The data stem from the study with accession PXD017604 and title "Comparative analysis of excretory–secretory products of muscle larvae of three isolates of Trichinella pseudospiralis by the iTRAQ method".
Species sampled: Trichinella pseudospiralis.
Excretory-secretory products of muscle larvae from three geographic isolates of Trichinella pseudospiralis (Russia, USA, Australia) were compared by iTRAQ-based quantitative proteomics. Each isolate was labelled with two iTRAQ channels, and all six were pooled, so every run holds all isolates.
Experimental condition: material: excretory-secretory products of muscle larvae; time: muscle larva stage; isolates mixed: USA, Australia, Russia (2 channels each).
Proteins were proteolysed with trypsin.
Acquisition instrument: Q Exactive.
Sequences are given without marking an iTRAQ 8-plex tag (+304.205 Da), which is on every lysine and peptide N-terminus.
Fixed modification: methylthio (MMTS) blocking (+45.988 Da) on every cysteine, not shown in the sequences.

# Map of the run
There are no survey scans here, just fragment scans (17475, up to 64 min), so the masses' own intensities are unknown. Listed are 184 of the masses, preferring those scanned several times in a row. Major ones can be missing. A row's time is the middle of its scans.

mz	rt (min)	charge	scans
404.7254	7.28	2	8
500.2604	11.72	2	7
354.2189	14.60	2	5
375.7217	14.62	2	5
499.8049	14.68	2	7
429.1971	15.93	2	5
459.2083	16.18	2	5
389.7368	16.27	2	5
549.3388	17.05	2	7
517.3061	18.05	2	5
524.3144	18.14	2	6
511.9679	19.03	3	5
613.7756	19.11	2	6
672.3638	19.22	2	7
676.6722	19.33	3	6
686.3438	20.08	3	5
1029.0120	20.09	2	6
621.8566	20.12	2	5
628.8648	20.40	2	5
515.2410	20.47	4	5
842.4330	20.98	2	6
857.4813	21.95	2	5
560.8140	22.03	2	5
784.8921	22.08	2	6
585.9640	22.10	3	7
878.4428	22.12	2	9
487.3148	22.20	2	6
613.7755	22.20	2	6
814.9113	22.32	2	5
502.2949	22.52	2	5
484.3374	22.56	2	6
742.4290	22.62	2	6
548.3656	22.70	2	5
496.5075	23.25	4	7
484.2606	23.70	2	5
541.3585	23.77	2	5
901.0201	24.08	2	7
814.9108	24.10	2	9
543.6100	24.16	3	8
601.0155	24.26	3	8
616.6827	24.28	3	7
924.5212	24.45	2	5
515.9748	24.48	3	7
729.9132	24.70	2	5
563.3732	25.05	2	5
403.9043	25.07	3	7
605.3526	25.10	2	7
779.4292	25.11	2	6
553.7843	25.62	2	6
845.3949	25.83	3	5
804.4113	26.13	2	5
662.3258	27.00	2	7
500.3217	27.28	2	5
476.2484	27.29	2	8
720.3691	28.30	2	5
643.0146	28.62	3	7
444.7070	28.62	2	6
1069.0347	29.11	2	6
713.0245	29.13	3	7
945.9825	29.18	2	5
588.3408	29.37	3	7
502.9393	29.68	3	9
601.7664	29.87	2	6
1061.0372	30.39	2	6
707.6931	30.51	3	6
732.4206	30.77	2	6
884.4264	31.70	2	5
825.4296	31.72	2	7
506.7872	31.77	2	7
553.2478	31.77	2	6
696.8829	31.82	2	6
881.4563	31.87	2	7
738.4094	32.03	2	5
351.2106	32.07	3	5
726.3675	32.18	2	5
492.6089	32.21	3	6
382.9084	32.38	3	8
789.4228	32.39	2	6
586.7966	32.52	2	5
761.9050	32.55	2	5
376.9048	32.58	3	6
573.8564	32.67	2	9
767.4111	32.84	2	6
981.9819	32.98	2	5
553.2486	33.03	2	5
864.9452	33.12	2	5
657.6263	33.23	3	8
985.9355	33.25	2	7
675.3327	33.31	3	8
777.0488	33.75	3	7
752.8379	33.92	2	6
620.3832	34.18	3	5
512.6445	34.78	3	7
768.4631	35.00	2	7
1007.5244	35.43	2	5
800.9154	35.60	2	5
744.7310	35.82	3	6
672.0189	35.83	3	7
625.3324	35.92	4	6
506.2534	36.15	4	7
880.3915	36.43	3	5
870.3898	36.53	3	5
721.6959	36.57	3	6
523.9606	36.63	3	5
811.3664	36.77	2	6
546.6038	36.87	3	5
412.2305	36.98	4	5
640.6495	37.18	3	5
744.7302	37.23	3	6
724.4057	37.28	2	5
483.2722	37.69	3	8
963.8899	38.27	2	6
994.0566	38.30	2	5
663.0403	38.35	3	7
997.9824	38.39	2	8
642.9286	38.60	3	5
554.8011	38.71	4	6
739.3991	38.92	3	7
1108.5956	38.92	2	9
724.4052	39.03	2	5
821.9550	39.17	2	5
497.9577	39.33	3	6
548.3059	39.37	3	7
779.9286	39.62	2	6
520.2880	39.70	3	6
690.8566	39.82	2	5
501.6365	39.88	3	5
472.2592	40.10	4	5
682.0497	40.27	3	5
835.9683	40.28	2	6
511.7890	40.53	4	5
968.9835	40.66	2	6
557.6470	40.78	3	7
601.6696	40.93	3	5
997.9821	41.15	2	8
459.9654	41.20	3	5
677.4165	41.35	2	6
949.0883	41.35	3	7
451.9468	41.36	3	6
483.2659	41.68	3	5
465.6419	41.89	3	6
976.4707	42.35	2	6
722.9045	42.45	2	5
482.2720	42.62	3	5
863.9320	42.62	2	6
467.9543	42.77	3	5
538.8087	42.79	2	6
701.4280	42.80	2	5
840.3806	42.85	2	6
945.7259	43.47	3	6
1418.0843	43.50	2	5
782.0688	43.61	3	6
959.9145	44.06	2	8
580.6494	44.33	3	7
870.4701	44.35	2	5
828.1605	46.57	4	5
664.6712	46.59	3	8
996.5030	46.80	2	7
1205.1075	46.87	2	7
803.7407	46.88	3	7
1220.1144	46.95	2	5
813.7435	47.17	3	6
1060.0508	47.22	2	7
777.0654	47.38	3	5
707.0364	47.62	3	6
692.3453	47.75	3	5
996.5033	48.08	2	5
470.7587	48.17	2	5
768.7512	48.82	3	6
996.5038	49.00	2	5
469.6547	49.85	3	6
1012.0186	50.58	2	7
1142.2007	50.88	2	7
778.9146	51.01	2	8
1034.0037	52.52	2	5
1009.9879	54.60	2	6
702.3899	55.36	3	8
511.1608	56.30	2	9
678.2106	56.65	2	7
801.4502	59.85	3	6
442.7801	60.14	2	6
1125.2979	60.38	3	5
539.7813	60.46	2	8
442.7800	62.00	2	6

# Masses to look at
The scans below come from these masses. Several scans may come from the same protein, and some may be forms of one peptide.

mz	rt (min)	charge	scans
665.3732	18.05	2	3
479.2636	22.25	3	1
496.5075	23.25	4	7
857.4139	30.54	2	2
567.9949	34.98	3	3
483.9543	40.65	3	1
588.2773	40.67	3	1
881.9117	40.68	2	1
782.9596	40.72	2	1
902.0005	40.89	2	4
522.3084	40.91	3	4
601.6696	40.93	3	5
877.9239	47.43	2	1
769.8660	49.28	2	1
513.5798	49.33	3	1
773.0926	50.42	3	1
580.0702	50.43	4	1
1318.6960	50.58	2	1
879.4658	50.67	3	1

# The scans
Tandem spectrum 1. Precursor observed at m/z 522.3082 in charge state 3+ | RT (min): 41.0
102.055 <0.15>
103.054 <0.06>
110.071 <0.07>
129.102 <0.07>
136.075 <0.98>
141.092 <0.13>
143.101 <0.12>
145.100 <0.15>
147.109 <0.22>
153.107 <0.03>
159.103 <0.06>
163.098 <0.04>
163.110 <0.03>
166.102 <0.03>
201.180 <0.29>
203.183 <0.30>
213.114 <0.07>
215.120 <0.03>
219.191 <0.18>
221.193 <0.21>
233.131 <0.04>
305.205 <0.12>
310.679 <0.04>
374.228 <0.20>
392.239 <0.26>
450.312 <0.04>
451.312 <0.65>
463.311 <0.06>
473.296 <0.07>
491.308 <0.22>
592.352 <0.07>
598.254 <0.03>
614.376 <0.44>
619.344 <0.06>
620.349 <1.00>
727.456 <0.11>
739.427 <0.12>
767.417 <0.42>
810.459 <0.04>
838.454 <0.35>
Peak assignments: 102.055: imm(E) | 136.075: imm(Y) | 392.239: b1 | 451.312: y1 | 463.311: a2 | 473.296: b2-H2O | 491.308: b2 | 592.352: a3 | 614.376: y2 | 620.349: b3 | 727.456: y3 | 767.417: b4 | 810.459: a5 | 838.454: b5
Candidates, best first:
- SVEFALYK [99%]
From: Uncharacterized protein (T4E_4996, A0A0V0XJ19)

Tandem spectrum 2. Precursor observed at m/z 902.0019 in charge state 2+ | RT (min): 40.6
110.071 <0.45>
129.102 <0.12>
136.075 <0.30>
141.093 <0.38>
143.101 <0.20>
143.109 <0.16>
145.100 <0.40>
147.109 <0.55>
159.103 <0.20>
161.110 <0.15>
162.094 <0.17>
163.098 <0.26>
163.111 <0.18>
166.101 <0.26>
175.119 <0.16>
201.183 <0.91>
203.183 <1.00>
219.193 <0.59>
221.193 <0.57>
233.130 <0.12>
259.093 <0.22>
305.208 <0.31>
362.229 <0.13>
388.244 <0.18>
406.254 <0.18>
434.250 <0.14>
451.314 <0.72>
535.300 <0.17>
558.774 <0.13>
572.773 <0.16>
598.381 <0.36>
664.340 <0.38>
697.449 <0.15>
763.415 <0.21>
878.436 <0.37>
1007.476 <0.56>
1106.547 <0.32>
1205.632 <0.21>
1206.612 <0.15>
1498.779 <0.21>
Peak assignments: 305.208: cleaved tag | 406.254: b1 | 451.314: y1 | 535.300: b2 | 598.381: y2 | 664.340: b3 | 697.449: y3 | 763.415: b4 | 878.436: b5 | 1007.476: b6 | 1106.547: b7
Candidates, best first:
- TEEVDEVVFK [99%]
From: Uncharacterized protein (T4E_4996, A0A0V0XJ19)

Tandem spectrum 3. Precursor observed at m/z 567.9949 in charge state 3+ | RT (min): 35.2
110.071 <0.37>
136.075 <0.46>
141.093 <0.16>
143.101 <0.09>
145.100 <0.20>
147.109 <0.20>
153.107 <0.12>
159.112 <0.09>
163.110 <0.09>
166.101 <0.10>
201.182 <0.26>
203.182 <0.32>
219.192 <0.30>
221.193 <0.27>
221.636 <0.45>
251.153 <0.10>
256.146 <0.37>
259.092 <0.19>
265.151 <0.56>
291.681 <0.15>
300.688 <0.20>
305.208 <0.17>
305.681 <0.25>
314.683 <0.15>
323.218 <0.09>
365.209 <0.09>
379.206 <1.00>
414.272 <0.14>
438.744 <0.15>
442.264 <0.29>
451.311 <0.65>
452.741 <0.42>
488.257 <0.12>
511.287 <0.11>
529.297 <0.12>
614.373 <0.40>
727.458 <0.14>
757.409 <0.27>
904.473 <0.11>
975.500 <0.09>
Relative to scan 1, this peptide measures about 137.06 Da heavier. Recurring here: that scan's y1, y2 and y3. Shifted by that mass: scan 1's b1 to 529.297 (b2 here), b3 to 757.409 (b4 here), b4 to 904.473 (b5 here), b5 to 975.500 (b6 here).
Peak assignments: 110.071: imm(H) | 136.075: imm(Y) | 221.636: b1++ | 256.146: b2-H2O++ | 265.151: b2++ | 305.208: cleaved tag | 305.681: b3-H2O++ | 314.683: b3++ | 379.206: b4++ | 414.272: a1 | 442.264: b1 | 451.311: y1 | 452.741: b5++ | 488.257: b6++ | 511.287: b2-H2O | 529.297: b2 | 614.373: y2 | 727.458: y3 | 757.409: b4 | 904.473: b5 | 975.500: b6
Candidates, best first:
- HSVEFALYK [99%]
From: Uncharacterized protein (T4E_4996, A0A0V0XJ19)

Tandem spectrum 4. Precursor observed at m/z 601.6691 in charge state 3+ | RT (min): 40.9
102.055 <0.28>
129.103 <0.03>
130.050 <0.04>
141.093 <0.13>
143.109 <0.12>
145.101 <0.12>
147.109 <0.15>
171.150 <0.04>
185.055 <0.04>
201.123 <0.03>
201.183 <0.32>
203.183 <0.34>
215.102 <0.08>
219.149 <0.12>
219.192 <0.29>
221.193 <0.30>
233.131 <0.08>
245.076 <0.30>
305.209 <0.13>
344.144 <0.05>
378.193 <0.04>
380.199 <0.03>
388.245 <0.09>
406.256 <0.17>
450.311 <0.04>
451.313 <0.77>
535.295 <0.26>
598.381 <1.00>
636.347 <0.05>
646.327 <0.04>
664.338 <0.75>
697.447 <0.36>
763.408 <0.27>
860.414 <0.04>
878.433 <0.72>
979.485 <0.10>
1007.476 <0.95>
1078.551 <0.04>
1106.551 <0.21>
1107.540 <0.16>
Same neutral mass as scan 2, at another charge and at about the same time. Recurring here: that scan's b3, b4, b5, b6, b7, y1, y2 and y3.
Peak assignments: 102.055: imm(E) | 215.102: VD internal | 245.076: DE internal | 305.209: cleaved tag | 344.144: EVD internal | 406.256: b1 | 451.313: y1 | 535.295: b2 | 598.381: y2 | 636.347: a3 | 646.327: b3-H2O | 664.338: b3 | 697.447: y3 | 763.408: b4 | 860.414: b5-H2O | 878.433: b5 | 979.485: a6 | 1007.476: b6 | 1078.551: a7 | 1106.551: b7
Candidates, best first:
- TEEVDEVVFK [99%]
From: Uncharacterized protein (T4E_4996, A0A0V0XJ19)

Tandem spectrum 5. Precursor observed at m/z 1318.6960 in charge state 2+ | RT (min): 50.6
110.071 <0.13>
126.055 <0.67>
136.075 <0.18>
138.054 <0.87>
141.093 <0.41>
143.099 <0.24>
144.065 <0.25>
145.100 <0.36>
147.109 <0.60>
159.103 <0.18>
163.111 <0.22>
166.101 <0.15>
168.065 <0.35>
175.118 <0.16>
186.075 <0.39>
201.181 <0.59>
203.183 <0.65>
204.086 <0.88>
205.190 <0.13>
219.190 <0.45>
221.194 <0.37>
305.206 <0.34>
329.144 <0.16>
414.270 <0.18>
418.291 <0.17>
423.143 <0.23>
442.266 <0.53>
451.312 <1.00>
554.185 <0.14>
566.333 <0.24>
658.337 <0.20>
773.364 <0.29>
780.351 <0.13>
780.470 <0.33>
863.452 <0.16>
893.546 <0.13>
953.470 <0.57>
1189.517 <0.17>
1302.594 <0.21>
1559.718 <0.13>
Peak assignments: 110.071: imm(H) | 329.144: QEA internal | 414.270: a1 | 442.266: b1 | 451.312: y1 | 566.333: y2 | 658.337: b3 | 773.364: b4 | 780.351: b11++ | 780.470: y4 | 893.546: y5 | 1189.517: b8 | 1302.594: b9
Candidates, best first:
- HTDDEESAIQEALITLDK [99%]
From: Uncharacterized protein (T4E_4996, A0A0V0XJ19)

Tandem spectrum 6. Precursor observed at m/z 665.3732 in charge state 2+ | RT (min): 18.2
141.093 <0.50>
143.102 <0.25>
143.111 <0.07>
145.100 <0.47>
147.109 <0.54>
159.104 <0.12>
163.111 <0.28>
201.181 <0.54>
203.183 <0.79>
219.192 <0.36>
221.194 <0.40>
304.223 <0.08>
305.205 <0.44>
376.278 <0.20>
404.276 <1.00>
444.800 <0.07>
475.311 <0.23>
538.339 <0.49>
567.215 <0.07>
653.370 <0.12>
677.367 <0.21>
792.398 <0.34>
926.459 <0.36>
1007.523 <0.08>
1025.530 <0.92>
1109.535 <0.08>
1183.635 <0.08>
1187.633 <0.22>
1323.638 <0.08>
Peak assignments: 376.278: a1 | 404.276: b1 | 475.311: b2 | 538.339: y2 | 653.370: y3 | 677.367: b4 | 792.398: b5 | 926.459: y6
Candidates, best first:
- VASDDSK [70%]
- another sequence or form [30%]
From: Uncharacterized protein (T4E_4996, A0A0V0XJ19), if the peptide is right

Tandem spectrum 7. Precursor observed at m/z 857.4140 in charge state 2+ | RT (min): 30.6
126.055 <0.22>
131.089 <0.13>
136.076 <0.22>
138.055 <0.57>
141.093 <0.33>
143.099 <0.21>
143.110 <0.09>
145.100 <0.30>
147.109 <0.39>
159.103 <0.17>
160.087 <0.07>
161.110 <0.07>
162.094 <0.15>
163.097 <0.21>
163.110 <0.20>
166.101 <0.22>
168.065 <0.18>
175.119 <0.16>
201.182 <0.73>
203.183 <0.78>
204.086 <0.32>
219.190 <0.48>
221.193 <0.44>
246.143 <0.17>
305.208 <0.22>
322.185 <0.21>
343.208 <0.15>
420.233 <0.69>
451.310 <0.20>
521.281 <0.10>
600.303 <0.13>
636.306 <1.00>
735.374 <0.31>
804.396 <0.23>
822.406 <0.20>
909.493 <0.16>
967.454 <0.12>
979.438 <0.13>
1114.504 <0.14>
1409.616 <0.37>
Peak assignments: 136.076: imm(Y) | 305.208: cleaved tag | 420.233: b1 | 451.310: y1 | 521.281: b2 | 600.303: y2 | 636.306: b3 | 735.374: b4 | 804.396: b5-H2O | 822.406: b5 | 967.454: b6-H2O | 979.438: y5 | 1114.504: b7
Candidates, best first:
- DTDVSYECK [99%]
From: Uncharacterized protein (T4E_4996, A0A0V0XJ19)

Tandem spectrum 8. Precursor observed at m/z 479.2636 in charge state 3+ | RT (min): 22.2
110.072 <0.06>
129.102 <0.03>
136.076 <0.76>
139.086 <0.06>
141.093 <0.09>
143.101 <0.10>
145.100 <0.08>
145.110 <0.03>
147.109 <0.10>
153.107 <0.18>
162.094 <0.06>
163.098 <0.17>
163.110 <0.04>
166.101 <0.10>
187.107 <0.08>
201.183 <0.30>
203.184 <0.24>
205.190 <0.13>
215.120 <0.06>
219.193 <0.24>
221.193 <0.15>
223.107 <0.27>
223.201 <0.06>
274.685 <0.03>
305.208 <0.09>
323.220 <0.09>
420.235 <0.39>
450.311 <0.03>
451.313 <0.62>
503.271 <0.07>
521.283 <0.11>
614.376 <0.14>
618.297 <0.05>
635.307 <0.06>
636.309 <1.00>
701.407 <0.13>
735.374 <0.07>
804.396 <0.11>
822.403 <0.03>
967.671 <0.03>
Peak assignments: 136.076: imm(Y) | 187.107: VS internal | 305.208: cleaved tag | 420.235: b1 | 451.313: y1 | 503.271: b2-H2O | 521.283: b2 | 614.376: y2 | 618.297: b3-H2O | 636.309: b3 | 701.407: y3 | 735.374: b4 | 804.396: b5-H2O | 822.403: b5
Candidates, best first:
- DTDVSYK [99%]
From: Uncharacterized protein (T4E_4996, A0A0V0XJ19)

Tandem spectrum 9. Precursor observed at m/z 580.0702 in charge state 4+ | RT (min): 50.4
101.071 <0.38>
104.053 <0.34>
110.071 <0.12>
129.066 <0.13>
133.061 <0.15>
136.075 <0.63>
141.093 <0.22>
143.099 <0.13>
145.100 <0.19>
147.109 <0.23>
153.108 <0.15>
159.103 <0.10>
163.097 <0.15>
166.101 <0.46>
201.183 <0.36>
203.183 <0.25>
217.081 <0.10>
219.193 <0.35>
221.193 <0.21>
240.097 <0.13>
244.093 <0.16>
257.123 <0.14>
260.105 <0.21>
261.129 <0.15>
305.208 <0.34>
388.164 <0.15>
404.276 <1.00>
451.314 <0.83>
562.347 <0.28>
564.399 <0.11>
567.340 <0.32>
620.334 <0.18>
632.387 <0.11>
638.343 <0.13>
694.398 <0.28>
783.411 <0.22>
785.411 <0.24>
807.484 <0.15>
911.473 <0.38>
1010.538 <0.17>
Peak assignments: 101.071: imm(Q) | 104.053: imm(M) | 136.075: imm(Y) | 217.081: TD internal | 244.093: DQ internal | 257.123: QQ internal | 260.105: MQ internal | 305.208: cleaved tag | 388.164: MQQ internal | 404.276: b1 | 451.314: y1 | 562.347: y2-NH3 | 567.340: b2 | 694.398: y3 | 783.411: b4 | 807.484: y4 | 911.473: b5 | 1010.538: b6
Candidates, best first:
- VYTDQVMQQLLDQK [99%]
From: Endoplasmic reticulum resident protein 44 (ERP44, A0A0V1FN99)

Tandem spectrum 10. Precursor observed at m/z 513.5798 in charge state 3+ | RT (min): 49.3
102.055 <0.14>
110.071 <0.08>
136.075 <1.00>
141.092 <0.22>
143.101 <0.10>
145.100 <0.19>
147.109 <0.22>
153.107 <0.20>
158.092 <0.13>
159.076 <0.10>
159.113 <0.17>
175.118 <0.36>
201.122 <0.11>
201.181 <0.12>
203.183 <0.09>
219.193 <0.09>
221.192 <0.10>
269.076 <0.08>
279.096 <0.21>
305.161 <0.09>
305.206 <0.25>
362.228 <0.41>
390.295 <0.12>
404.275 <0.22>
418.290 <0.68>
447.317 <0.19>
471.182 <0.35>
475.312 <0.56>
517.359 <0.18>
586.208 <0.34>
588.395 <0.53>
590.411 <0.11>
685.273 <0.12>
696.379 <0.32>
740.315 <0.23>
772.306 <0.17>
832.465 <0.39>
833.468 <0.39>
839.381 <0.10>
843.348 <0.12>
Peak assignments: 136.075: imm(Y) | 158.092: y1-NH3 | 175.118: y1 | 305.161: y2-NH3 | 390.295: a1 | 418.290: b1 | 471.182: y3 | 586.208: y4 | 685.273: y5 | 696.379: b3 | 772.306: y6 | 843.348: y7
Candidates, best first:
- IYDASVDCFR [99%]
From: Uncharacterized protein (T4E_4996, A0A0V0XJ19)

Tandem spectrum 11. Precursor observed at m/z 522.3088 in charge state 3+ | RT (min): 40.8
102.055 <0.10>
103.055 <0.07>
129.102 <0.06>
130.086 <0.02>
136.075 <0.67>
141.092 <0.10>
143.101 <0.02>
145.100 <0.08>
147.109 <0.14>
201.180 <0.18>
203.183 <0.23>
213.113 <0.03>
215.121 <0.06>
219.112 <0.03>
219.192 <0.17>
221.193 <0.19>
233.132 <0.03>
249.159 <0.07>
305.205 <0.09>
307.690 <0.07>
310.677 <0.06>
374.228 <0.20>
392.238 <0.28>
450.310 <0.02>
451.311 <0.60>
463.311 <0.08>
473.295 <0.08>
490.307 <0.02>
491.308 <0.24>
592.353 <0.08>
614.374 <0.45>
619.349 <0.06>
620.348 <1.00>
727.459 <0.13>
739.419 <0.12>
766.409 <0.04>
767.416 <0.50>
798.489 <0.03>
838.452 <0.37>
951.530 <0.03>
Same precursor as scan 1 and at about the same time. Shared peaks include scan 1's b1, b2, b3, b4, b5, y1, y2 and y3.
Peak assignments: 102.055: imm(E) | 136.075: imm(Y) | 219.112: FA internal | 307.690: y2++ | 392.238: b1 | 451.311: y1 | 463.311: a2 | 473.295: b2-H2O | 491.308: b2 | 592.353: a3 | 614.374: y2 | 620.348: b3 | 727.459: y3 | 739.419: a4 | 767.416: b4 | 798.489: y4 | 838.452: b5 | 951.530: b6
Candidates, best first:
- SVEFALYK [99%]
From: Uncharacterized protein (T4E_4996, A0A0V0XJ19)

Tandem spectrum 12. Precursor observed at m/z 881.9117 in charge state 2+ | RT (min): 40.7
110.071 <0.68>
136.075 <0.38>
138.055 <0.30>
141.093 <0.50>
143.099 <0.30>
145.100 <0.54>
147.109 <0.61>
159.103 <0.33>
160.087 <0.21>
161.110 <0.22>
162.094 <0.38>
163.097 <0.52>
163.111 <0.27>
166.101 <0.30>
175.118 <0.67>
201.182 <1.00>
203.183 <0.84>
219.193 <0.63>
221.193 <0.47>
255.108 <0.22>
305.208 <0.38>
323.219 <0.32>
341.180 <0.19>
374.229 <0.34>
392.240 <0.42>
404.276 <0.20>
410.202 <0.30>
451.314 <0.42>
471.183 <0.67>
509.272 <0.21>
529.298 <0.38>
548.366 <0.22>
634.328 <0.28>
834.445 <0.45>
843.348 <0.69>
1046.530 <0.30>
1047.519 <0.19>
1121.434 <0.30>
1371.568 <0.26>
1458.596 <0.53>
Relative to scan 10, this peptide measures about 224.09 Da heavier. Shared peaks include that scan's y1, y3 and y7.
Peak assignments: 110.071: imm(H) | 136.075: imm(Y) | 175.118: y1 | 392.240: b1 | 471.183: y3 | 529.298: b2 | 843.348: y7 | 1121.434: y9 | 1371.568: y11
Candidates, best first:
- SHIYDASVDCFR [99%]
From: Uncharacterized protein (T4E_4996, A0A0V0XJ19)

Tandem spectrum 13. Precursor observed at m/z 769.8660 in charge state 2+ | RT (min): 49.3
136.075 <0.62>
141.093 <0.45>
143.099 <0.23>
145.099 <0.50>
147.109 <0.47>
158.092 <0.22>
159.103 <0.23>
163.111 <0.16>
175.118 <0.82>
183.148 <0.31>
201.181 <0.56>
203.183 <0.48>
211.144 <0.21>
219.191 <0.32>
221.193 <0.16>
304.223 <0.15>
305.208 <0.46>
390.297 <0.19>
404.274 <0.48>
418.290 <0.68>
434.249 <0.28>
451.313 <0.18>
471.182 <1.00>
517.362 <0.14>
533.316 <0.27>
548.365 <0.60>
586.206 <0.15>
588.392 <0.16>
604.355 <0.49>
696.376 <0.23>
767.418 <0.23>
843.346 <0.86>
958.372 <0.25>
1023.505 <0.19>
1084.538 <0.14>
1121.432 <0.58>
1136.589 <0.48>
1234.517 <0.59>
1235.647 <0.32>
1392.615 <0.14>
The same neutral mass as scan 10, in a different charge state and at about the same time. The peaks in common include that scan's b1, b3, y1, y3, y4 and y7.
Peak assignments: 136.075: imm(Y) | 158.092: y1-NH3 | 175.118: y1 | 305.208: cleaved tag | 390.297: a1 | 418.290: b1 | 471.182: y3 | 586.206: y4 | 696.376: b3 | 767.418: b4 | 843.346: y7 | 958.372: y8 | 1121.432: y9
Candidates, best first:
- IYDASVDCFR [99%]
From: Uncharacterized protein (T4E_4996, A0A0V0XJ19)

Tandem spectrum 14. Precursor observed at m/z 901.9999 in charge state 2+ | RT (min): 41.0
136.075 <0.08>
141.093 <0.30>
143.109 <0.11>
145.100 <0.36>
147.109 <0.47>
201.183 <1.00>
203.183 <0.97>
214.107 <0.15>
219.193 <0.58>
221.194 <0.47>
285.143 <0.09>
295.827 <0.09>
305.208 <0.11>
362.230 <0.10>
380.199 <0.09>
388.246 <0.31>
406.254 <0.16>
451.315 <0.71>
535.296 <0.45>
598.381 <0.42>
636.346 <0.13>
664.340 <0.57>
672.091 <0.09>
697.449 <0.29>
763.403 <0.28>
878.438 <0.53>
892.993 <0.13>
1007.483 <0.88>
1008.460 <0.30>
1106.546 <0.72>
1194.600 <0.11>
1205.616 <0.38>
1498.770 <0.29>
The same neutral mass as scan 4, at another charge and at about the same time. Shared peaks include that scan's b3, b4, b5, b6, b7, y1, y2 and y3.
Peak assignments: 305.208: cleaved tag | 406.254: b1 | 451.315: y1 | 535.296: b2 | 598.381: y2 | 636.346: a3 | 664.340: b3 | 697.449: y3 | 763.403: b4 | 878.438: b5 | 892.993: parent-H2O++ | 1007.483: b6 | 1106.546: b7 | 1205.616: b8
Candidates, best first:
- TEEVDEVVFK [99%]
From: Uncharacterized protein (T4E_4996, A0A0V0XJ19)

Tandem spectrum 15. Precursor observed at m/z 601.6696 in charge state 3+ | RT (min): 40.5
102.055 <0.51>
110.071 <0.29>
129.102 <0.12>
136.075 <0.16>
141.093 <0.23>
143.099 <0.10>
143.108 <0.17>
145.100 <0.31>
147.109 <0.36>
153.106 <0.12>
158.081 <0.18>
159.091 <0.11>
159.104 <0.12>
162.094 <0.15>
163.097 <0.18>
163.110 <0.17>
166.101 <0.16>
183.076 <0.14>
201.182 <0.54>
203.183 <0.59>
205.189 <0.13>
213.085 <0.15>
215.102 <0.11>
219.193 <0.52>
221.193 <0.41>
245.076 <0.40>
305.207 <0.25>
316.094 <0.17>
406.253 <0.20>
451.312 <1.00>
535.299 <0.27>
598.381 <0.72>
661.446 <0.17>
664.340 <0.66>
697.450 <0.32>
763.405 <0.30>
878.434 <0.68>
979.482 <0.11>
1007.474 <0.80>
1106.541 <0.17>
Same precursor as scan 4 and at about the same time. Recurring here: that scan's b3, b4, b5, b6, b7, y1, y2 and y3.
Peak assignments: 102.055: imm(E) | 215.102: VD internal | 245.076: DE internal | 305.207: cleaved tag | 406.253: b1 | 451.312: y1 | 535.299: b2 | 598.381: y2 | 664.340: b3 | 697.450: y3 | 763.405: b4 | 878.434: b5 | 979.482: a6 | 1007.474: b6 | 1106.541: b7
Candidates, best first:
- TEEVDEVVFK [99%]
From: Uncharacterized protein (T4E_4996, A0A0V0XJ19)

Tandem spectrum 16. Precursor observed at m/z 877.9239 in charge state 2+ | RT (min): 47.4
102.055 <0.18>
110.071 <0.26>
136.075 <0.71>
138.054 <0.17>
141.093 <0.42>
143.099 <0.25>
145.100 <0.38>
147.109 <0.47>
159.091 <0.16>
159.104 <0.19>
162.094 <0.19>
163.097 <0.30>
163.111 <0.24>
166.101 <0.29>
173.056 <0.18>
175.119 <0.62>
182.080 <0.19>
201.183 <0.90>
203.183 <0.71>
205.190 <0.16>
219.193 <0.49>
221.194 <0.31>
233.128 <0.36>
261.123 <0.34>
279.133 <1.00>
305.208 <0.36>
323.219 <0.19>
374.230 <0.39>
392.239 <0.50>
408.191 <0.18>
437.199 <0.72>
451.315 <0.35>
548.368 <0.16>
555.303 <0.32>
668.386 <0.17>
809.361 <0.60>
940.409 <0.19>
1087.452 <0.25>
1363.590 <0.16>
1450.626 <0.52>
Peak assignments: 136.075: imm(Y) | 175.119: y1 | 392.239: b1 | 437.199: y3 | 555.303: b2 | 668.386: b3 | 809.361: y7 | 1087.452: y9 | 1363.590: y11
Candidates, best first:
- SYIYDASVDCIR [99%]
From: Uncharacterized protein (T4E_4996, A0A0V0XJ19)

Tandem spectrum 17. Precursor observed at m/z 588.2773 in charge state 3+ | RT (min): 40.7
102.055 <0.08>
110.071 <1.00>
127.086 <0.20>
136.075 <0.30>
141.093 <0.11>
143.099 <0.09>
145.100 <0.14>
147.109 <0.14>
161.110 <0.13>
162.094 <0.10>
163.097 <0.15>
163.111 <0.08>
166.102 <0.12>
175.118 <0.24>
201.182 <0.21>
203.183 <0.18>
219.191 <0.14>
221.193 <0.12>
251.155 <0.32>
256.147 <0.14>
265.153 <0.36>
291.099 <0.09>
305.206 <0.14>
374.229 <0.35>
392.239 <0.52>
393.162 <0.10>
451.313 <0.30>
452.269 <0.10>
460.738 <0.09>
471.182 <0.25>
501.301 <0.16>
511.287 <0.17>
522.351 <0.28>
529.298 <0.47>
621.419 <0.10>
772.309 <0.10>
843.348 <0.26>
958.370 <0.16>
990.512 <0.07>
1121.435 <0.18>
Same neutral mass as scan 12, in a different charge state and at about the same time. Shared peaks include scan 12's b1, b2, y1, y3, y7 and y9.
Peak assignments: 110.071: imm(H) | 136.075: imm(Y) | 175.118: y1 | 256.147: b2-H2O++ | 265.153: b2++ | 392.239: b1 | 460.738: b5++ | 471.182: y3 | 501.301: a2 | 511.287: b2-H2O | 529.298: b2 | 772.309: y6 | 843.348: y7 | 958.370: y8 | 1121.435: y9
Candidates, best first:
- SHIYDASVDCFR [99%]
From: Uncharacterized protein (T4E_4996, A0A0V0XJ19)

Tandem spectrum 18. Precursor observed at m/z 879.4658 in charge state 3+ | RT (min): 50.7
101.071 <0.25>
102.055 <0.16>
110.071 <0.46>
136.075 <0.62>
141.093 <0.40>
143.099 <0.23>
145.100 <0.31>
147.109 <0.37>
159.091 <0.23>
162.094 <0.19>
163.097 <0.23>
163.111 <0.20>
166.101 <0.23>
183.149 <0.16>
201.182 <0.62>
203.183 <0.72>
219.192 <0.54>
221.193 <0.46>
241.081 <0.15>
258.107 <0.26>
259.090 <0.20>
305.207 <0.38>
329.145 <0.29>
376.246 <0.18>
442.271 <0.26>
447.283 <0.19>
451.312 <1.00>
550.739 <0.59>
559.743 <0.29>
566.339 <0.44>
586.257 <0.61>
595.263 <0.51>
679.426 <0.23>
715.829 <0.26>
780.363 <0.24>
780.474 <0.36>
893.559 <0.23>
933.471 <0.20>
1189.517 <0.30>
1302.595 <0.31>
The same neutral mass as scan 5, in a different charge state and at about the same time. Shared peaks include scan 5's b1, b8, b9, b11++, y1, y2, y4 and y5.
Peak assignments: 101.071: imm(Q) | 102.055: imm(E) | 110.071: imm(H) | 241.081: EE-H2O internal | 258.107: QE internal | 259.090: EE internal | 329.145: QEA internal | 442.271: b1 | 447.283: y5++ | 451.312: y1 | 550.739: b7-H2O++ | 559.743: b7++ | 566.339: y2 | 586.257: b8-H2O++ | 595.263: b8++ | 679.426: y3 | 715.829: b10++ | 780.363: b11++ | 780.474: y4 | 893.559: y5 | 1189.517: b8 | 1302.595: b9
Candidates, best first:
- HTDDEESAIQEALITLDK [99%]
From: Uncharacterized protein (T4E_4996, A0A0V0XJ19)

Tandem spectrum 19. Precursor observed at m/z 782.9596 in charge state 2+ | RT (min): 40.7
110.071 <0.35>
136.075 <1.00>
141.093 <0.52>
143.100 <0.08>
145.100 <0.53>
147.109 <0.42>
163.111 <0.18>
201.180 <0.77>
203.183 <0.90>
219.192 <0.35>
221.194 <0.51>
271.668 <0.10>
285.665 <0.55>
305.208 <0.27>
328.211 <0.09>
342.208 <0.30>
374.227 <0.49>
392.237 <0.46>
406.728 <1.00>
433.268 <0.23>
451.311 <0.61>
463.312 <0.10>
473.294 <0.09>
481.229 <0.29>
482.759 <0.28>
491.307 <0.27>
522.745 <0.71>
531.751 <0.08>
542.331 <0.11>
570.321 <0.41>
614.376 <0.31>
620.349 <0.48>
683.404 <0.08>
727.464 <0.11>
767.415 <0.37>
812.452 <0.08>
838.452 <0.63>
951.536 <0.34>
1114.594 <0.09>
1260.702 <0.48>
The same neutral mass as scan 11, at another charge and at about the same time. The peaks in common include that scan's b2, b3, b4, b5, b6, y1, y2 and y3.
Peak assignments: 136.075: imm(Y) | 305.208: cleaved tag | 392.237: b1 | 451.311: y1 | 463.312: a2 | 473.294: b2-H2O | 491.307: b2 | 614.376: y2 | 620.349: b3 | 727.464: y3 | 767.415: b4 | 838.452: b5 | 951.536: b6 | 1114.594: b7
Candidates, best first:
- SVEFALYK [99%]
From: Uncharacterized protein (T4E_4996, A0A0V0XJ19)

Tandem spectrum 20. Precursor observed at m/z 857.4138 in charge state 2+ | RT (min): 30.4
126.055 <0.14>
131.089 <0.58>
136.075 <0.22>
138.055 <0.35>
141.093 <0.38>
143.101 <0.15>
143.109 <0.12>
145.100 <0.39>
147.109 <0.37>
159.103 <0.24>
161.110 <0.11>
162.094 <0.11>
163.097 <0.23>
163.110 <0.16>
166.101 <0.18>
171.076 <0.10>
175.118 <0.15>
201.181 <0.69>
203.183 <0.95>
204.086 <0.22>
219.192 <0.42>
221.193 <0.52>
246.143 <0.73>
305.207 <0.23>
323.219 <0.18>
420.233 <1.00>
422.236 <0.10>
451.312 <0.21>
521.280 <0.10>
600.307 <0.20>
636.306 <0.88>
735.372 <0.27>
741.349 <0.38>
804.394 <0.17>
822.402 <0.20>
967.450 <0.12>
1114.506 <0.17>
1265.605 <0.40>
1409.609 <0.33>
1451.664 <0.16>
Same precursor as scan 7 and at about the same time. Shared peaks include scan 7's b1, b2, b3, b4, b5, b7, y1 and y2.
Peak assignments: 136.075: imm(Y) | 305.207: cleaved tag | 420.233: b1 | 451.312: y1 | 521.280: b2 | 600.307: y2 | 636.306: b3 | 735.372: b4 | 804.394: b5-H2O | 822.402: b5 | 967.450: b6-H2O | 1114.506: b7
Candidates, best first:
- DTDVSYECK [99%]
From: Uncharacterized protein (T4E_4996, A0A0V0XJ19)

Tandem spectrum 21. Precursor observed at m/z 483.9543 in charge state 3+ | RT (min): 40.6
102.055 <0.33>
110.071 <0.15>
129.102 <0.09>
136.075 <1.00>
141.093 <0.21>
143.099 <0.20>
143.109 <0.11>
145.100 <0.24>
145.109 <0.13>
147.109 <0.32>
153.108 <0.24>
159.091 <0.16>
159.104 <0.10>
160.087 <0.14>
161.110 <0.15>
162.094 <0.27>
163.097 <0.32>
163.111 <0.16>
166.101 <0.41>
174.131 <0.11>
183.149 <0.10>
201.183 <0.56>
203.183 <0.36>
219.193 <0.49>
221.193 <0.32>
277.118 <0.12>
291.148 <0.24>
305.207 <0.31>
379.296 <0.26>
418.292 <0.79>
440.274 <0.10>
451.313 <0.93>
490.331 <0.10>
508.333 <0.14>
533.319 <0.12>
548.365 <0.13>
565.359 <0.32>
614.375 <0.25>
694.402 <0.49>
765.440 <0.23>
Peak assignments: 102.055: imm(E) | 136.075: imm(Y) | 305.207: cleaved tag | 418.292: b1 | 451.313: y1 | 565.359: b2 | 614.375: y2 | 694.402: b3 | 765.440: b4
Candidates, best first:
- LFEAAYK [99%]
From: Stress-70 protein, mitochondrial (HSPA9, A0A0V1FZL8)

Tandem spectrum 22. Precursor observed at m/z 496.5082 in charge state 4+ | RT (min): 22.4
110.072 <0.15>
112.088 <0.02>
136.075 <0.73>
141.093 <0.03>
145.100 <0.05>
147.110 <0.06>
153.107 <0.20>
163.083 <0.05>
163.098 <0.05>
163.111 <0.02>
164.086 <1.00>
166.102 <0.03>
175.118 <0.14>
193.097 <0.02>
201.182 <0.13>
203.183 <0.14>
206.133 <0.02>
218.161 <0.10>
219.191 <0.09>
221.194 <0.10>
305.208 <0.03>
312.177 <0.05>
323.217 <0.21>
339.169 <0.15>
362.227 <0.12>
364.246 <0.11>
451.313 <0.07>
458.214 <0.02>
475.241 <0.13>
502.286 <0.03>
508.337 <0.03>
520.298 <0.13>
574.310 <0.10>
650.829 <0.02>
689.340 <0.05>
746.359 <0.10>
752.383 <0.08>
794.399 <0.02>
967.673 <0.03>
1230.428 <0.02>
Peak assignments: nothing assigned
Candidates, best first: none found

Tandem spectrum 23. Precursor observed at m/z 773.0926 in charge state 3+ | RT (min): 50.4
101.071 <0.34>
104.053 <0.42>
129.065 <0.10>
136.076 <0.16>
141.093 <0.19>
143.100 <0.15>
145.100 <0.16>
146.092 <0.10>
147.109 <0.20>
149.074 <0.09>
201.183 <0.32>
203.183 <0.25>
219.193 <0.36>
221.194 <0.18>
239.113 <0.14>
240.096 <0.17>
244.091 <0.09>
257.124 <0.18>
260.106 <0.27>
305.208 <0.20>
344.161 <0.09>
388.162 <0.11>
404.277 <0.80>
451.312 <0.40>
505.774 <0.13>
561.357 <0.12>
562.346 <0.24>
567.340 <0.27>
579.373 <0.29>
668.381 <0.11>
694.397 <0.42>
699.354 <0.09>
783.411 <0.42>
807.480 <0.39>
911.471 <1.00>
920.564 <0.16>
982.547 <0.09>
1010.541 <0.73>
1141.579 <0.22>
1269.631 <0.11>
Same neutral mass as scan 9, in a different charge state and at about the same time. Shared peaks include that scan's b1, b2, b4, b5, b6, y1, y3 and y4.
Peak assignments: 101.071: imm(Q) | 104.053: imm(M) | 136.076: imm(Y) | 244.091: DQ internal | 257.124: QQ internal | 260.106: MQ internal | 305.208: cleaved tag | 388.162: MQQ internal | 404.277: b1 | 451.312: y1 | 561.357: y2-H2O | 562.346: y2-NH3 | 567.340: b2 | 579.373: y2 | 668.381: b3 | 694.397: y3 | 783.411: b4 | 807.480: y4 | 911.471: b5 | 920.564: y5 | 982.547: a6 | 1010.541: b6 | 1141.579: b7 | 1269.631: b8
Candidates, best first:
- VYTDQVMQQLLDQK [99%]
From: Endoplasmic reticulum resident protein 44 (ERP44, A0A0V1FN99)

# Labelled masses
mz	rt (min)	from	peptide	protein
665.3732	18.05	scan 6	VASDDSK (uncertain)	Uncharacterized protein (A0A0V0XJ19), if the peptide is right
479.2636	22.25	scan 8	DTDVSYK	Uncharacterized protein (A0A0V0XJ19)
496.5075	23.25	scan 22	unassigned	-
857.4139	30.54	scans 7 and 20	DTDVSYECK	Uncharacterized protein (A0A0V0XJ19)
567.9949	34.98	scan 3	HSVEFALYK	Uncharacterized protein (A0A0V0XJ19)
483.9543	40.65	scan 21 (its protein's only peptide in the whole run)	LFEAAYK	HSPA9 (rests on one peptide)
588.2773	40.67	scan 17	SHIYDASVDCFR	Uncharacterized protein (A0A0V0XJ19)
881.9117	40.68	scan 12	SHIYDASVDCFR	Uncharacterized protein (A0A0V0XJ19)
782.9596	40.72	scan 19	SVEFALYK	Uncharacterized protein (A0A0V0XJ19)
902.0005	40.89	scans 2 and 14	TEEVDEVVFK	Uncharacterized protein (A0A0V0XJ19)
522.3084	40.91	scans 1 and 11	SVEFALYK	Uncharacterized protein (A0A0V0XJ19)
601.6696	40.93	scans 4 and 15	TEEVDEVVFK	Uncharacterized protein (A0A0V0XJ19)
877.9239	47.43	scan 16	SYIYDASVDCIR	Uncharacterized protein (A0A0V0XJ19)
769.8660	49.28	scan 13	IYDASVDCFR	Uncharacterized protein (A0A0V0XJ19)
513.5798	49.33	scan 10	IYDASVDCFR	Uncharacterized protein (A0A0V0XJ19)
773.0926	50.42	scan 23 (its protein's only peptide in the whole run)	VYTDQVMQQLLDQK	ERP44 (rests on one peptide)
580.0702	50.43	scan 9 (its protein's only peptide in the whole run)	VYTDQVMQQLLDQK	ERP44 (rests on one peptide)
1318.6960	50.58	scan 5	HTDDEESAIQEALITLDK	Uncharacterized protein (A0A0V0XJ19)
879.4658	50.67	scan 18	HTDDEESAIQEALITLDK	Uncharacterized protein (A0A0V0XJ19)

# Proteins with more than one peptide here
- Scans 1, 2, 3, 4, 5, 7, 8, 10, 11, 12, 13, 14, 15, 16, 17, 18, 19 and 20: 9 peptides of Uncharacterized protein (T4E_4996, A0A0V0XJ19). These scans cover residues 162-170, 224-232, 238-249, 257-274, 291-300, 437-443 and 451-462 of its 463 residues. Scan 6 may belong here too.